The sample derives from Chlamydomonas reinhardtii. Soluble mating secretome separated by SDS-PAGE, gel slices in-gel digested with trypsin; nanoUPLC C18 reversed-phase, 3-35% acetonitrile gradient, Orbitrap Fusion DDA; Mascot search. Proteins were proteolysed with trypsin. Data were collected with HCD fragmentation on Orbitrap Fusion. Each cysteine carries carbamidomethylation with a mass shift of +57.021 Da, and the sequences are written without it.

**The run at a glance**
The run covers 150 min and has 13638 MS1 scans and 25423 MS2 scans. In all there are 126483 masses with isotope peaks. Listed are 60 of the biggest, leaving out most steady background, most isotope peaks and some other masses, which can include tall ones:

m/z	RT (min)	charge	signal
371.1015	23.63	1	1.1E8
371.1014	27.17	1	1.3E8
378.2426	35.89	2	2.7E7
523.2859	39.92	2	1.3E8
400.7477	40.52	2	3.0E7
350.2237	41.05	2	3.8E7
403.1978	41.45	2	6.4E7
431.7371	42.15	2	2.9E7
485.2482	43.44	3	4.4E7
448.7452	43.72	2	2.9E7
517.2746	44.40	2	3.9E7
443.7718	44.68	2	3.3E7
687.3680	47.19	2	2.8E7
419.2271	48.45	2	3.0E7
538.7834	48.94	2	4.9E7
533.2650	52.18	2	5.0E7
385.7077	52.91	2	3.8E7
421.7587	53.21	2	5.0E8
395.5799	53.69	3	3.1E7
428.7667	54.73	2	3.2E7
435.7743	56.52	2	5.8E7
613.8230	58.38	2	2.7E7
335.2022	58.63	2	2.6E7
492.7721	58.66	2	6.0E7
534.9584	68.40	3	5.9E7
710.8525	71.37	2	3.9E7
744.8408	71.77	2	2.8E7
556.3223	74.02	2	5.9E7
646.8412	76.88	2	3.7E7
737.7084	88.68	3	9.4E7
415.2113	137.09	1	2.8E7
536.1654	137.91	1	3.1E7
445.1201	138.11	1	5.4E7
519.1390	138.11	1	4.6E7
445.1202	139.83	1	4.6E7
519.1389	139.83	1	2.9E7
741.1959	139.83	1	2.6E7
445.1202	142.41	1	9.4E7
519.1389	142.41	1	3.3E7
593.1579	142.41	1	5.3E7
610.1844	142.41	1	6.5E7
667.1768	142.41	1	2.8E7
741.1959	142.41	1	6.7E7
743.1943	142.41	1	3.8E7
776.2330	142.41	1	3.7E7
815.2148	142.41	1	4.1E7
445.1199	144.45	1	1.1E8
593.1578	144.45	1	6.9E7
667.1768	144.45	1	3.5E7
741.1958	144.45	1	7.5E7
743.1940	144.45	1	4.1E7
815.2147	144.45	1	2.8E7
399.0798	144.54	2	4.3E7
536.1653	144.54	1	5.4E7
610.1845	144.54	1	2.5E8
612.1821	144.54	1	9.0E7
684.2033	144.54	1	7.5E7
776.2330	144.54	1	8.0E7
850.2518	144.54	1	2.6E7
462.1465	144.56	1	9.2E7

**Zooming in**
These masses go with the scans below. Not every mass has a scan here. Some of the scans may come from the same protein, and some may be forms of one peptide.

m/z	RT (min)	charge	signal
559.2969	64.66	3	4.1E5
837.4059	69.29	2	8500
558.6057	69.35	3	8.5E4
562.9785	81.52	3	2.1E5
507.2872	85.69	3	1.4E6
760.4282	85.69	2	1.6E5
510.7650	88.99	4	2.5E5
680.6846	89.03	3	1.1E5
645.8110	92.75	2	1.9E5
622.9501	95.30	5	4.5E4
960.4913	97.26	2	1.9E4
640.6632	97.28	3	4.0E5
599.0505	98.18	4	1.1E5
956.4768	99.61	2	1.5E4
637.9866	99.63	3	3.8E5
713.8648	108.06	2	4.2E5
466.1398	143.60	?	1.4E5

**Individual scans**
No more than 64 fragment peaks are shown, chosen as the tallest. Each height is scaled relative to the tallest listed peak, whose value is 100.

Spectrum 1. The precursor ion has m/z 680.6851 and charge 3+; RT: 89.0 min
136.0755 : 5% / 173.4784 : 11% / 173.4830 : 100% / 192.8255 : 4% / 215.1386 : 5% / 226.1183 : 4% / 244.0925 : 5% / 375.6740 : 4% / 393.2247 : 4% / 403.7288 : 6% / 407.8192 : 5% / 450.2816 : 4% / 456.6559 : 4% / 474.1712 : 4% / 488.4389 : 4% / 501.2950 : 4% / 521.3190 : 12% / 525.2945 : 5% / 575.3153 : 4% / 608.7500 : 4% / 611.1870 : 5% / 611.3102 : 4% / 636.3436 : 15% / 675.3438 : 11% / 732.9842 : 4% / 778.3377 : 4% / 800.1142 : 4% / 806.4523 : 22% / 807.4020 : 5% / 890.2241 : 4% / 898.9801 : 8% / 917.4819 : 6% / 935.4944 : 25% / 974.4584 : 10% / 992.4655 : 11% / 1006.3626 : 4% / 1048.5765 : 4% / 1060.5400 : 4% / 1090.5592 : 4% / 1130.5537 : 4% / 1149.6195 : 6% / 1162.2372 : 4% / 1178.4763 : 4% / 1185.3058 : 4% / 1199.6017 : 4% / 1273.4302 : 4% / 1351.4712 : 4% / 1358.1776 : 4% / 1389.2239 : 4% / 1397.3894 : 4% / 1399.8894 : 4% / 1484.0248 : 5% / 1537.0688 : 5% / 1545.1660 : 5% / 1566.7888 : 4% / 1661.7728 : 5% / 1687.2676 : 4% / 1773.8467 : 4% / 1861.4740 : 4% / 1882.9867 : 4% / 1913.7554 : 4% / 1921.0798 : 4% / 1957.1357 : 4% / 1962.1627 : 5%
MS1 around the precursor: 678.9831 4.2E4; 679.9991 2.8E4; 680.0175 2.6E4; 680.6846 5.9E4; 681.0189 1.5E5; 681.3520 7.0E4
Identified fragments: {"450.2816": "y3", "521.3190": "y4", "636.3436": "y5", "806.4523": "y7", "403.7288": "y7^2", "935.4944": "y8", "1048.5765": "y9", "1149.6195": "y10", "575.3153": "y10^2", "898.9801": "y15^2", "244.0925": "b2", "778.3377": "b6", "992.4655": "b8", "917.4819": "y8-H2O", "974.4584": "b8-H2O", "136.0755": "Y immonium"}
Peptide matches:
1. NENKEYLTIEGLDAFRK (99%)
Protein: Aspartate aminotransferase (CHLRE_02g097900v5, A8I263)

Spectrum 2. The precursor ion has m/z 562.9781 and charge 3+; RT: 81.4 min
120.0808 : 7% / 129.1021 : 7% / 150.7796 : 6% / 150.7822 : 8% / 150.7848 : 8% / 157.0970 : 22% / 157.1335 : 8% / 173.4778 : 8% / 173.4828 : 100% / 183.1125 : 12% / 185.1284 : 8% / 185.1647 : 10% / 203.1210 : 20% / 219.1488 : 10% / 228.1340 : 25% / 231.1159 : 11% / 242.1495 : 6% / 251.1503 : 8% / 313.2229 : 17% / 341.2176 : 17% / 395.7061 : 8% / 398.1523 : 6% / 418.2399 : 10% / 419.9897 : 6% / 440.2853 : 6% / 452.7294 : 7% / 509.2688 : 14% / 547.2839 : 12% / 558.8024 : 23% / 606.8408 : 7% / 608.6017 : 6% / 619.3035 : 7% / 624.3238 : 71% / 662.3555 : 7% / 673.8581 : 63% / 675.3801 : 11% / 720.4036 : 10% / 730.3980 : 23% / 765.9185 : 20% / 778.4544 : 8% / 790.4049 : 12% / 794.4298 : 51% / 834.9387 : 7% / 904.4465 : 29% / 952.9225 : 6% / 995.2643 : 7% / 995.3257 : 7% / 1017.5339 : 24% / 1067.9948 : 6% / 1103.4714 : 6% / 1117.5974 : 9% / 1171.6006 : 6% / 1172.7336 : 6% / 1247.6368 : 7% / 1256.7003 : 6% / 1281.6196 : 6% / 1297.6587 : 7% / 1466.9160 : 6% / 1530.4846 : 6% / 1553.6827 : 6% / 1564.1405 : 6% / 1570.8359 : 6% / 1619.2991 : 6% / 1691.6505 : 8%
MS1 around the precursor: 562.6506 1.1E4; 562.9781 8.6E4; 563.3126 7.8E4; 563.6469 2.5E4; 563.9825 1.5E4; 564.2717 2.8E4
Identified fragments: {"418.2399": "y4", "547.2839": "y5", "675.3801": "y6", "790.4049": "y7", "395.7061": "y7^2", "904.4465": "y8", "452.7294": "y8^2", "1017.5339": "y9", "509.2688": "y9^2", "558.8024": "y10^2", "1247.6368": "y11", "624.3238": "y11^2", "673.8581": "y12^2", "730.3980": "y13^2", "765.9185": "y14^2", "794.4298": "y15^2", "157.0970": "b2", "228.1340": "b3", "341.2176": "b4", "440.2853": "b5", "1570.8359": "y15-NH3", "662.3555": "b13-NH3^2", "129.1021": "a2", "313.2229": "a4", "157.1335": "internal AL-CO", "185.1284": "internal AL", "203.1210": "internal VM-CO", "231.1159": "internal VM", "242.1495": "internal GAL"}
Peptide matches:
1. VGALVMVLNDKEAATR (99%)
Protein: Aspartate aminotransferase (CHLRE_02g097900v5, A8I263)

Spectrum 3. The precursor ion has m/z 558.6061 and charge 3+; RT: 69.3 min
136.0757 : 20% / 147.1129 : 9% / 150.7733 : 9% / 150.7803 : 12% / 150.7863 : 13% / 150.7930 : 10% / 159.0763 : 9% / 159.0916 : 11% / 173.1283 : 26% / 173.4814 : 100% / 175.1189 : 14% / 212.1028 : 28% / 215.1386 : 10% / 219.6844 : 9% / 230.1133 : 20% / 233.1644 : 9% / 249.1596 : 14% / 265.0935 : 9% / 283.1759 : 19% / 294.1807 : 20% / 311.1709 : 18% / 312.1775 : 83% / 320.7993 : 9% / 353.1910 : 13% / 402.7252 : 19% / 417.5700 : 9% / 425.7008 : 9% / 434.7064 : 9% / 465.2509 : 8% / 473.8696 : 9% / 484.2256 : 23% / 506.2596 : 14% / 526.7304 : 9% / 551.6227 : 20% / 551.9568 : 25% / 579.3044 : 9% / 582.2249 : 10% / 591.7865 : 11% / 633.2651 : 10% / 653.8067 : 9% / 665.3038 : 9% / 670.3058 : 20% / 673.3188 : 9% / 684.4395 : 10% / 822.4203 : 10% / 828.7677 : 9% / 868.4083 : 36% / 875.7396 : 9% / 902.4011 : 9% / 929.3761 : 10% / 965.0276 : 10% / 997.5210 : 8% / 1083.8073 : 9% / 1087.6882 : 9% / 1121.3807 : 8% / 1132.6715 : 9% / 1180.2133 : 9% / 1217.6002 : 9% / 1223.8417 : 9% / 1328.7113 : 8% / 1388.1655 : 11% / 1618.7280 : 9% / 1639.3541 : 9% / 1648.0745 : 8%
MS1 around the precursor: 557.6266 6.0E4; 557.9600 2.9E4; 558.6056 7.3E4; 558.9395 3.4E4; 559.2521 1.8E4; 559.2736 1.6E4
Identified fragments: {"175.1189": "y1", "312.1775": "y2", "484.2256": "y4", "670.3058": "y5", "868.4083": "y7", "434.7064": "y7^2", "591.7865": "y10^2", "673.3188": "y11^2", "230.1133": "b3", "425.7008": "y7-H2O^2", "526.7304": "y9-NH3^2", "212.1028": "b3-H2O", "311.1709": "b4-H2O", "136.0757": "Y immonium", "159.0916": "W immonium"}
Peptide matches:
1. GATVYLSNPTWGN(deam)HR (99%)
Protein: Aspartate aminotransferase (CHLRE_02g097900v5, A8I263)

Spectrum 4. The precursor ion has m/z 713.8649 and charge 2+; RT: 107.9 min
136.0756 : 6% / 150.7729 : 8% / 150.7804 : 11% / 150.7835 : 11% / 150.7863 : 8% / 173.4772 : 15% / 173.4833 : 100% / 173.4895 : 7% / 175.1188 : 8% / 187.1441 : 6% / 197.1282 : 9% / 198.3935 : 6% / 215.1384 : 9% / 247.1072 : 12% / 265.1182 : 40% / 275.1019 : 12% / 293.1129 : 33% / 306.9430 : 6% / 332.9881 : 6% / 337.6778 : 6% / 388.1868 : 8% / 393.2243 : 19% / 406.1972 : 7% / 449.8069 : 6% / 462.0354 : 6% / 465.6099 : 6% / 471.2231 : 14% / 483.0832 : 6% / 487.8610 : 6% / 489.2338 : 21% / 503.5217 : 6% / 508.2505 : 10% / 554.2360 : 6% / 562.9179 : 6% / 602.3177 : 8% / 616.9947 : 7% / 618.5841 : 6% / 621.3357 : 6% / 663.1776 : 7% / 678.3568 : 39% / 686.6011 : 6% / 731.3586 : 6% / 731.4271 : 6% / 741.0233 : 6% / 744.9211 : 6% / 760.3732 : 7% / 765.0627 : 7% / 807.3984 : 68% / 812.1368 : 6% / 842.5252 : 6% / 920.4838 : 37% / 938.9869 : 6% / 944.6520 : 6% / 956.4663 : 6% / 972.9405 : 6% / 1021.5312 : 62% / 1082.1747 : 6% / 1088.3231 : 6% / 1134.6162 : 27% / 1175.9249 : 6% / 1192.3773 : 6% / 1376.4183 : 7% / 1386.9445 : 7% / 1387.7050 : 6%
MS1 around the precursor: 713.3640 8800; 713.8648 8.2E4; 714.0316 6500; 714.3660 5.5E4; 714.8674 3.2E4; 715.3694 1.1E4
Identified fragments: {"175.1188": "y1", "393.2243": "y3", "508.2505": "y4", "621.3357": "y5", "678.3568": "y6", "807.3984": "y7", "920.4838": "y8", "1021.5312": "y9", "1134.6162": "y10", "293.1129": "b2", "406.1972": "b3", "275.1019": "b2-H2O", "388.1868": "b3-H2O", "489.2338": "b4-H2O", "602.3177": "b5-H2O", "731.3586": "b6-H2O", "265.1182": "a2", "187.1441": "internal LT-CO", "197.1282": "internal LT-H2O", "215.1384": "internal LT", "136.0756": "Y immonium"}
Peptide matches:
1. EYLTIEGLDAFR (99%)
Protein: Aspartate aminotransferase (CHLRE_02g097900v5, A8I263)

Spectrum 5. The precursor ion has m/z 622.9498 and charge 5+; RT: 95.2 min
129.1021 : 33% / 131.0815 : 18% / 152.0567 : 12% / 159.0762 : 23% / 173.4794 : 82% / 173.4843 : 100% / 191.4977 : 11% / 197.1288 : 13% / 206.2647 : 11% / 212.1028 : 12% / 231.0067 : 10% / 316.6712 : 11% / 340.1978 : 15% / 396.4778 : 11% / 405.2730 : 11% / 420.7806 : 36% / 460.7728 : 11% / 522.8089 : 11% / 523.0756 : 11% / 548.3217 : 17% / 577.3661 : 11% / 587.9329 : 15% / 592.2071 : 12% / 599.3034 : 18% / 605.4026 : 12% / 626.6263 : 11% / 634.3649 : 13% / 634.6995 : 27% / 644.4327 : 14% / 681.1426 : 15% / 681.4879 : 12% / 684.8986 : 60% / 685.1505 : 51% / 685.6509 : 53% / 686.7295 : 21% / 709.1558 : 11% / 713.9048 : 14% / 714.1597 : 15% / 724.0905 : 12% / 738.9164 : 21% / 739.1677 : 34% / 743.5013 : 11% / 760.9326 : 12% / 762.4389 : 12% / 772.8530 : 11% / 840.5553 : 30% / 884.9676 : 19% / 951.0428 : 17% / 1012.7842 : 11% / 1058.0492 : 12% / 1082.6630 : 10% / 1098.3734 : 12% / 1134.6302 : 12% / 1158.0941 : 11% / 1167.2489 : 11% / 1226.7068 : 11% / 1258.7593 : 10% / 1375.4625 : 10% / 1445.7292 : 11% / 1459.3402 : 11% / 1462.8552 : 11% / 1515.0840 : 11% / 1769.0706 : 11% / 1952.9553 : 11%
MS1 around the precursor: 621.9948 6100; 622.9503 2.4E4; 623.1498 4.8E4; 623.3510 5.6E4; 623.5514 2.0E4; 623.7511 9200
Identified fragments: {"644.4327": "y6", "743.5013": "y7", "840.5553": "y8", "420.7806": "y8^2", "605.4026": "y11^2", "951.0428": "y17^2", "634.3649": "y17^3", "724.0905": "y20^3", "159.0762": "b2", "129.1021": "y1-H2O", "131.0815": "a2", "634.6995": "y17^3+i"}
Peptide matches:
1. ASTDPNKLNLGVGAYRDEQLKPVVLSVVK (90%)
Protein: Aspartate aminotransferase (CHLRE_02g097900v5, A8I263)

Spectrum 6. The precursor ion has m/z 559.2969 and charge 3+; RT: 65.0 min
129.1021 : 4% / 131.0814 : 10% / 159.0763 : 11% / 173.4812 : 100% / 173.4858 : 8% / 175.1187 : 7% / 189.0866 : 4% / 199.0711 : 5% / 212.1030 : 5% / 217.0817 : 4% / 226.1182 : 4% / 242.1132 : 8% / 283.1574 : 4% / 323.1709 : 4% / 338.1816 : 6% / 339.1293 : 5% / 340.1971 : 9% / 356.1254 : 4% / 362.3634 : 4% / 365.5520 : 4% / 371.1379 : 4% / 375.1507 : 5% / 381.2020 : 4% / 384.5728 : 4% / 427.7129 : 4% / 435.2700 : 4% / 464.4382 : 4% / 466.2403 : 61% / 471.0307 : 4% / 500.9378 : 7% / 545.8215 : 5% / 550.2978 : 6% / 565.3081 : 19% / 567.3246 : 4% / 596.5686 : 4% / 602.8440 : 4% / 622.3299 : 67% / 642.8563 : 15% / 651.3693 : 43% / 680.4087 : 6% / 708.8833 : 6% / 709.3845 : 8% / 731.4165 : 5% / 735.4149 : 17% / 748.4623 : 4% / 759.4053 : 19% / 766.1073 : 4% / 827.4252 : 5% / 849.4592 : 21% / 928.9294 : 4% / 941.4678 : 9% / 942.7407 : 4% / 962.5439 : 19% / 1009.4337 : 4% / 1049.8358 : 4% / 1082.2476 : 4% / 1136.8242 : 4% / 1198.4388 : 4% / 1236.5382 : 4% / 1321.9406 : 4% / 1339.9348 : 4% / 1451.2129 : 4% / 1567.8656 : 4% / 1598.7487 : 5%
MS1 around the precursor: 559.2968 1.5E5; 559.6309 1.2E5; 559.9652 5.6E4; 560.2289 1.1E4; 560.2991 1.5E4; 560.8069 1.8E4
Identified fragments: {"175.1187": "y1", "338.1816": "y2", "466.2403": "y4", "565.3081": "y5", "283.1574": "y5^2", "622.3299": "y6", "735.4149": "y7", "849.4592": "y8", "962.5439": "y9", "545.8215": "y10^2", "602.8440": "y11^2", "651.3693": "y12^2", "708.8833": "y13^2", "759.4053": "y14^2", "159.0763": "b2", "375.1507": "b4", "827.4252": "b8", "941.4678": "b9", "642.8563": "y12-NH3^2", "242.1132": "b3-H2O", "131.0814": "a2", "189.0866": "internal ST", "199.0711": "internal TD-H2O", "212.1030": "internal PN", "217.0817": "internal TD", "340.1971": "internal PNK", "567.3246": "internal PNKLN", "680.4087": "internal PNKLNL", "709.3845": "y13^2+i"}
Peptide matches:
1. ASTDPNKLNLGVGAYR (99%)
Protein: Aspartate aminotransferase (CHLRE_02g097900v5, A8I263)

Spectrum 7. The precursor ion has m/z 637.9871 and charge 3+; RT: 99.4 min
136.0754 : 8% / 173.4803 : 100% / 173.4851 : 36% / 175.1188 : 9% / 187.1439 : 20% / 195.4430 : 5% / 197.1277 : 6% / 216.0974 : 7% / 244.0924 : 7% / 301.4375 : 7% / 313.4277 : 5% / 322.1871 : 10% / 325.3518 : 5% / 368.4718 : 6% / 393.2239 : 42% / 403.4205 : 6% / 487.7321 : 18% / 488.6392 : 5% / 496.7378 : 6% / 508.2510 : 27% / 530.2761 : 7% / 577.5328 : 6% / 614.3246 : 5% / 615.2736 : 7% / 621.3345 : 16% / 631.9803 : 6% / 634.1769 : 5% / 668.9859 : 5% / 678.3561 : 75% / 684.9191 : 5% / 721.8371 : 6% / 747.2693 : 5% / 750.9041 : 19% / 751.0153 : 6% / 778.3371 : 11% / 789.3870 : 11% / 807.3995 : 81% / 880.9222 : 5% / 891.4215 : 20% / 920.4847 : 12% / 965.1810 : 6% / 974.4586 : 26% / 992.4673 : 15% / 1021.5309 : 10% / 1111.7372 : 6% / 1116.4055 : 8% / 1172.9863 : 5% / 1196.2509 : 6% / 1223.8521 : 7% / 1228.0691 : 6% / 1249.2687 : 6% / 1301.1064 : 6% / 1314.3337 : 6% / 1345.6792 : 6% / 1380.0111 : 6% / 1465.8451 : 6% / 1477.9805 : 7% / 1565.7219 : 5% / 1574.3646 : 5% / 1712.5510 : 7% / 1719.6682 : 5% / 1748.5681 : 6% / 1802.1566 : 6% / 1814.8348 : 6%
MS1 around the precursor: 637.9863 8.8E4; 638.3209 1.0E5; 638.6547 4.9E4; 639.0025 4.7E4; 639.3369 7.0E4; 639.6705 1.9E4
Relative to scan 1, this peptide measures about 128.09 Da lighter. Shared peaks include that scan's b2, b6 and b8. Shifted by that mass: that scan's y3 to 322.1871 (y2 here), y4 to 393.2239 (y3 here), y5 to 508.2510 (y4 here), y7 to 678.3561 (y6 here), y8 to 807.3995 (y7 here).
Identified fragments: {"175.1188": "y1", "322.1871": "y2", "393.2239": "y3", "508.2510": "y4", "621.3345": "y5", "678.3561": "y6", "807.3995": "y7", "920.4847": "y8", "1021.5309": "y9", "244.0924": "b2", "615.2736": "b5", "778.3371": "b6", "891.4215": "b7", "992.4673": "b8", "496.7378": "b8^2", "789.3870": "y7-H2O", "974.4586": "b8-H2O", "487.7321": "b8-H2O^2", "216.0974": "a2", "631.9803": "p-H2O^3", "136.0754": "Y immonium"}
Peptide matches:
1. NENKEYLTIEGLDAFR (99%)
Protein: Aspartate aminotransferase (CHLRE_02g097900v5, A8I263)

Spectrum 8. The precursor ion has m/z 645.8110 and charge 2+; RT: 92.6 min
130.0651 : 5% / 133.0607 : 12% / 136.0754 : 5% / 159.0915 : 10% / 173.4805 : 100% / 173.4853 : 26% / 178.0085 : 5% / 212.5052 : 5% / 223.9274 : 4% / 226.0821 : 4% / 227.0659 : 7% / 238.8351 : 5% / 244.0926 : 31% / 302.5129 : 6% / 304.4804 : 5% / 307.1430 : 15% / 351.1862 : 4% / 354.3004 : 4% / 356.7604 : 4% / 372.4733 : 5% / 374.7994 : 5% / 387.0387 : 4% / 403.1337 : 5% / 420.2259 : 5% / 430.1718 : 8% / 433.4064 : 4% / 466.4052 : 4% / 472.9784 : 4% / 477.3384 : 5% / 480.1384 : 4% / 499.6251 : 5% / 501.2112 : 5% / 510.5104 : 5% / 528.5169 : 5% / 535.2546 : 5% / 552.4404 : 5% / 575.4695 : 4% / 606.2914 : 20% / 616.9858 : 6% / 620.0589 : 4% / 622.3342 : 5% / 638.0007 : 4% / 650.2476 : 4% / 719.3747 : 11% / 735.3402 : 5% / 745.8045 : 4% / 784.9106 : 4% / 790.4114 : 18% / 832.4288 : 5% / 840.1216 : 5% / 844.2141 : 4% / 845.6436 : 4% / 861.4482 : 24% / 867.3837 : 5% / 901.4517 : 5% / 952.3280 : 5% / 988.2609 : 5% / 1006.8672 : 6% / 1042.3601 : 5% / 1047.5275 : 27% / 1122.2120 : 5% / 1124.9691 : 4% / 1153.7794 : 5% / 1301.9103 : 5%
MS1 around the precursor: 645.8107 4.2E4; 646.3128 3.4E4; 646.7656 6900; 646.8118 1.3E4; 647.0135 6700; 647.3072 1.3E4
Identified fragments: {"307.1430": "y2", "420.2259": "y3", "535.2546": "y4", "606.2914": "y5", "719.3747": "y6", "790.4114": "y7", "861.4482": "y8", "1047.5275": "y9", "244.0926": "b2", "430.1718": "b3", "501.2112": "b4", "351.1862": "y6-H2O^2", "226.0821": "b2-H2O", "227.0659": "b2-NH3", "159.0915": "W immonium"}
Peptide matches:
1. DQWAAIADLCK (99%)
Protein: Aspartate aminotransferase (CHLRE_02g097900v5, A8I263)

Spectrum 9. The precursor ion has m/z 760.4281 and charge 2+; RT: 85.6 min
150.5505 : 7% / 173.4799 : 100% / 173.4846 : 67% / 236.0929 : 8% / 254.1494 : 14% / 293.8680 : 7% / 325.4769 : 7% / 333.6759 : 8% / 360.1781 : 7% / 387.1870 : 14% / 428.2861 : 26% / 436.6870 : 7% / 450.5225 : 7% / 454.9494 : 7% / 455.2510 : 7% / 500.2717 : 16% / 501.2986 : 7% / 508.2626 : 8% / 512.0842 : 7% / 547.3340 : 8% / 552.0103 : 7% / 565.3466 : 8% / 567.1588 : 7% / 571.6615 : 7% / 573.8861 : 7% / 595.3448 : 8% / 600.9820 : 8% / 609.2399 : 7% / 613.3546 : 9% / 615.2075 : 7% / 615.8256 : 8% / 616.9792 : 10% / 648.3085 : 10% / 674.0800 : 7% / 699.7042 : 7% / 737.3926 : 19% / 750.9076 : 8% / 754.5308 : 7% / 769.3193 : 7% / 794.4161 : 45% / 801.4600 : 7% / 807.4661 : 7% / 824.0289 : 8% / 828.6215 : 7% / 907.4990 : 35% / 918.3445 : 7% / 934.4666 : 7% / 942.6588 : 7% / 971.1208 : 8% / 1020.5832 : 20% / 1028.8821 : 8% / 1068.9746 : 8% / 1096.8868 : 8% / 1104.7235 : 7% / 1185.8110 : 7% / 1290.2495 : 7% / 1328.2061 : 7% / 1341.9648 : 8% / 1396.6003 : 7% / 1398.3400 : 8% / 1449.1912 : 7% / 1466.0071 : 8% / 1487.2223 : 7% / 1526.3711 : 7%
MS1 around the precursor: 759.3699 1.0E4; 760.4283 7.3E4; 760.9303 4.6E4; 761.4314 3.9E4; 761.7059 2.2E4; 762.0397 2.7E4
Identified fragments: {"428.2861": "y4", "565.3466": "y5", "737.3926": "y7", "794.4161": "y8", "907.4990": "y9", "1020.5832": "y10", "387.1870": "b4", "500.2717": "b5", "613.3546": "b6", "254.1494": "b3-H2O", "595.3448": "b6-H2O"}
Peptide matches:
1. ATVDLLLGGDHPAIK (99%)
Protein: Aspartate aminotransferase (CHLRE_02g097900v5, A8I263)

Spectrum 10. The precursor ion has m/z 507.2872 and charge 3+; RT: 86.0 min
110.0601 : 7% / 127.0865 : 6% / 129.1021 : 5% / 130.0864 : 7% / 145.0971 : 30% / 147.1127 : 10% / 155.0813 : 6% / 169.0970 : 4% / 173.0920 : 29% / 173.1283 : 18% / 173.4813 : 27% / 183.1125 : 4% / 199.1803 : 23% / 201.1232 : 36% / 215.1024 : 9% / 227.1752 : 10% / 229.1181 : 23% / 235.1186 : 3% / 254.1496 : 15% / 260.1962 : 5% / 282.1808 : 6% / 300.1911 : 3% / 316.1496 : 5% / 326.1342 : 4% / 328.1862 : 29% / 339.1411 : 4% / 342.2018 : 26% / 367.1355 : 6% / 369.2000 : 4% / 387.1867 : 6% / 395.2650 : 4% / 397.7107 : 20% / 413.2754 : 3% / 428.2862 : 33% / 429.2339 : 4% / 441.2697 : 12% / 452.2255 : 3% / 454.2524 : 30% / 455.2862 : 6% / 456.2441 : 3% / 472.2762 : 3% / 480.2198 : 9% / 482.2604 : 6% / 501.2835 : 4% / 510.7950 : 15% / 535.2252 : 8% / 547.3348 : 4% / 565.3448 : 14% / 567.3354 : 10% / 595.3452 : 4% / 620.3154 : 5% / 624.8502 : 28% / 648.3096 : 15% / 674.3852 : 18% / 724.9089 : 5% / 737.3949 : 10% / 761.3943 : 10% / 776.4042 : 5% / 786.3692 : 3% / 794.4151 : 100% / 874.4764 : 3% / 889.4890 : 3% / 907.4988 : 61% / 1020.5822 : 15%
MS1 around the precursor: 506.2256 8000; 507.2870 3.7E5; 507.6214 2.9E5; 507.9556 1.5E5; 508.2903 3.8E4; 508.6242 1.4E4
The same neutral mass as scan 9, in a different charge state and at about the same time. Recurring here: scan 9's b4, y4, y5, y7, y8, y9 and y10.
Identified fragments: {"147.1127": "y1", "260.1962": "y2", "428.2862": "y4", "565.3448": "y5", "737.3949": "y7", "369.2000": "y7^2", "794.4151": "y8", "397.7107": "y8^2", "907.4988": "y9", "454.2524": "y9^2", "1020.5822": "y10", "510.7950": "y10^2", "567.3354": "y11^2", "624.8502": "y12^2", "674.3852": "y13^2", "724.9089": "y14^2", "173.0920": "b2", "387.1867": "b4", "129.1021": "y1-H2O", "130.0864": "y1-NH3", "776.4042": "y8-H2O", "889.4890": "y9-H2O", "155.0813": "b2-H2O", "254.1496": "b3-H2O", "482.2604": "b5-H2O", "595.3452": "b6-H2O", "145.0971": "a2", "501.2835": "p-H2O^3", "169.0970": "internal PA", "173.1283": "internal TV-CO", "183.1125": "internal TV-H2O", "199.1803": "internal LL-CO", "201.1232": "internal TV", "215.1024": "internal VD", "227.1752": "internal LL", "229.1181": "internal DL", "235.1186": "internal HP", "282.1808": "internal PAI", "316.1496": "internal TVD", "328.1862": "internal VDL", "342.2018": "internal DLL", "367.1355": "internal GGDH", "429.2339": "internal TVDL", "441.2697": "internal VDLL", "455.2862": "internal DLLL"}
Peptide matches:
1. ATVDLLLGGDHPAIK (99%)
Protein: Aspartate aminotransferase (CHLRE_02g097900v5, A8I263)

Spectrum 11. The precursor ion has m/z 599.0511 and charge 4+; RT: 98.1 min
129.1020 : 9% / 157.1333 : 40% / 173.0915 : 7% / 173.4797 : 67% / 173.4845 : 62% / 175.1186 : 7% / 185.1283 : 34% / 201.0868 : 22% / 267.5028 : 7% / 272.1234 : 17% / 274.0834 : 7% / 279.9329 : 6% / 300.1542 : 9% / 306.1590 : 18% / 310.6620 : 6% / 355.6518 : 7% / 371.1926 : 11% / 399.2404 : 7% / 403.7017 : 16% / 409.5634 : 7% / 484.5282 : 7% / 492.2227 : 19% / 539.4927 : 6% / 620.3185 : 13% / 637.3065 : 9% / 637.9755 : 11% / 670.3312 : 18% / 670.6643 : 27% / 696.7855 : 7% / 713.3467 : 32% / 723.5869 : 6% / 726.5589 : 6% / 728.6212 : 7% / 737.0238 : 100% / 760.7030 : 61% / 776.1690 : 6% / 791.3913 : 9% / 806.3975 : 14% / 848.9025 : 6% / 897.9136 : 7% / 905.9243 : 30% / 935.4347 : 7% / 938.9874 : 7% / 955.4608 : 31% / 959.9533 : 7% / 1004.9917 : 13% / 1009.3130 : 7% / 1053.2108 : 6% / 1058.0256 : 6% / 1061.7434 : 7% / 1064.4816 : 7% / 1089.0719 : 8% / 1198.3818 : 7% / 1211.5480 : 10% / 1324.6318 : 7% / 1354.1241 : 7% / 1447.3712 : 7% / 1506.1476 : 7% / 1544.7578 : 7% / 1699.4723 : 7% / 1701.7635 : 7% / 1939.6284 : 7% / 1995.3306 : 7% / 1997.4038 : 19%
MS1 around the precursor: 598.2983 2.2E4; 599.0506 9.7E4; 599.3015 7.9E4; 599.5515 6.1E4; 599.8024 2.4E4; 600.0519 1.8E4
Identified fragments: {"175.1186": "y1", "306.1590": "y2", "492.2227": "y4", "620.3185": "y5", "310.6620": "y5^2", "806.3975": "y6", "403.7017": "y6^2", "935.4347": "y7", "1064.4816": "y8", "1211.5480": "y9", "1324.6318": "y10", "791.3913": "y12^2", "848.9025": "y13^2", "905.9243": "y14^2", "955.4608": "y15^2", "637.3065": "y15^3", "1004.9917": "y16^2", "670.3312": "y16^3", "713.3467": "y17^3", "737.0238": "y18^3", "760.7030": "y19^3", "185.1283": "b2", "157.1333": "a2", "173.0915": "internal AE-CO", "201.0868": "internal AE", "272.1234": "internal AAE", "300.1542": "internal AEV", "371.1926": "internal AAEV", "670.6643": "y16^3+i"}
Peptide matches:
1. IAAEVVNDKELFEEWKGEMR (99%)
Protein: Aspartate aminotransferase (CHLRE_02g097900v5, A8I263)

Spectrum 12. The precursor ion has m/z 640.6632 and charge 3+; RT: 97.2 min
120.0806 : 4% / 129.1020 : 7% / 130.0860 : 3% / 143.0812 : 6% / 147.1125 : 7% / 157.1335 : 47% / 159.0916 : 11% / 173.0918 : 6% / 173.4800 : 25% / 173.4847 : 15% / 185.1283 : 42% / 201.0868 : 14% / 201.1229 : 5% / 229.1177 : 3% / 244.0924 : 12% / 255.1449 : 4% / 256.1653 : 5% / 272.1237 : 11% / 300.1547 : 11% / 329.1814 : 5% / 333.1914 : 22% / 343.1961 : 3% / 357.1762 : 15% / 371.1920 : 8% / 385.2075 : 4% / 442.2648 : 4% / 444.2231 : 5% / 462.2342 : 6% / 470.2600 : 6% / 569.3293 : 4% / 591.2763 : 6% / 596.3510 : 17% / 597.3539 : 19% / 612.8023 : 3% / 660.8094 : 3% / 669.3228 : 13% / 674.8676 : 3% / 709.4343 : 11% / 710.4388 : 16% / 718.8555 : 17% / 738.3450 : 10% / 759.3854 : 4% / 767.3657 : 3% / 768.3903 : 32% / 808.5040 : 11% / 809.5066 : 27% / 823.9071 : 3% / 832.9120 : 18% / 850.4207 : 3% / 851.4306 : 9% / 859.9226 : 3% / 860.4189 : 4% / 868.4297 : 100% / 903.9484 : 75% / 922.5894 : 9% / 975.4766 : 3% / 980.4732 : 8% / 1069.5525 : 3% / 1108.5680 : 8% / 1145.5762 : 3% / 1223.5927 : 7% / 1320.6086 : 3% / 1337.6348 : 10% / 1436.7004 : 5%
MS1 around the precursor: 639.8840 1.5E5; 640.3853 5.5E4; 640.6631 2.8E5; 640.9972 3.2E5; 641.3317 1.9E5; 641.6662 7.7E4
Against scan 11, this peptide measures about 473.21 Da lighter. Shared peaks include that scan's b2. Shifted by that mass: scan 11's y5 to 147.1125 (y1 here), y6 to 333.1914 (y2 here), y7 to 462.2342 (y3 here), y8 to 591.2763 (y4 here), y9 to 738.3450 (y5 here).
Identified fragments: {"147.1125": "y1", "333.1914": "y2", "462.2342": "y3", "591.2763": "y4", "738.3450": "y5", "851.4306": "y6", "980.4732": "y7", "1108.5680": "y8", "1223.5927": "y9", "1337.6348": "y10", "669.3228": "y10^2", "1436.7004": "y11", "718.8555": "y11^2", "768.3903": "y12^2", "832.9120": "y13^2", "868.4297": "y14^2", "903.9484": "y15^2", "185.1283": "b2", "256.1653": "b3", "385.2075": "b4", "1069.5525": "b10", "129.1020": "y1-H2O", "130.0860": "y1-NH3", "444.2231": "y3-H2O", "1320.6086": "y10-NH3", "660.8094": "y10-NH3^2", "759.3854": "y12-H2O^2", "823.9071": "y13-H2O^2", "859.9226": "y14-NH3^2", "157.1335": "a2", "143.0812": "internal AA", "173.0918": "internal AE-CO", "201.0868": "internal AE", "201.1229": "internal EV-CO", "229.1177": "internal EV", "272.1237": "internal AAE", "300.1547": "internal AEV", "371.1920": "internal AAEV", "120.0806": "F immonium", "159.0916": "W immonium", "860.4189": "y14-NH3^2+i"}
Peptide matches:
1. IAAEVVNDKELFEEWK (99%)
Protein: Aspartate aminotransferase (CHLRE_02g097900v5, A8I263)
Likely interfering peptide: GADLIVIPAGVPR, 2+, precursor 639.38. Ions: b3 244.0924, b4 357.1762, b5 470.2600, b6 569.3293, y6 596.3510, y7 709.4343, y8 808.5040

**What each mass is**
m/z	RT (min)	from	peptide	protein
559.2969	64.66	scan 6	ASTDPNKLNLGVGAYR	Aspartate aminotransferase (A8I263)
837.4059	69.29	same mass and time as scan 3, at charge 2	GATVYLSNPTWGN(deam)HR	Aspartate aminotransferase (A8I263)
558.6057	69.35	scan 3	GATVYLSNPTWGN(deam)HR	Aspartate aminotransferase (A8I263)
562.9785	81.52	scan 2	VGALVMVLNDKEAATR	Aspartate aminotransferase (A8I263)
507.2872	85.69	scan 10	ATVDLLLGGDHPAIK	Aspartate aminotransferase (A8I263)
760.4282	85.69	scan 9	ATVDLLLGGDHPAIK	Aspartate aminotransferase (A8I263)
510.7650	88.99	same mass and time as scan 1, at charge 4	NENKEYLTIEGLDAFRK	Aspartate aminotransferase (A8I263)
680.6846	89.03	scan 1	NENKEYLTIEGLDAFRK	Aspartate aminotransferase (A8I263)
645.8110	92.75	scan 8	DQWAAIADLCK	Aspartate aminotransferase (A8I263)
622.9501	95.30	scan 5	ASTDPNKLNLGVGAYRDEQLKPVVLSVVK	Aspartate aminotransferase (A8I263)
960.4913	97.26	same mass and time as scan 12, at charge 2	IAAEVVNDKELFEEWK	Aspartate aminotransferase (A8I263)
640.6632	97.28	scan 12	IAAEVVNDKELFEEWK	Aspartate aminotransferase (A8I263)
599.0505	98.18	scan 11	IAAEVVNDKELFEEWKGEMR	Aspartate aminotransferase (A8I263)
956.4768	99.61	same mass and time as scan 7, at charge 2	NENKEYLTIEGLDAFR	Aspartate aminotransferase (A8I263)
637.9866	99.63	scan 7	NENKEYLTIEGLDAFR	Aspartate aminotransferase (A8I263)
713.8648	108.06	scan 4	EYLTIEGLDAFR	Aspartate aminotransferase (A8I263)
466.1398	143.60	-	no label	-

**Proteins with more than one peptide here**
- Scans 1, 2, 3, 4, 5, 6, 7, 8, 9, 10, 11 and 12: 11 peptides of Aspartate aminotransferase (CHLRE_02g097900v5, A8I263). These scans cover residues 50-78, 88-119, 148-162, 220-230, 284-299 and 322-341 of its 428 residues.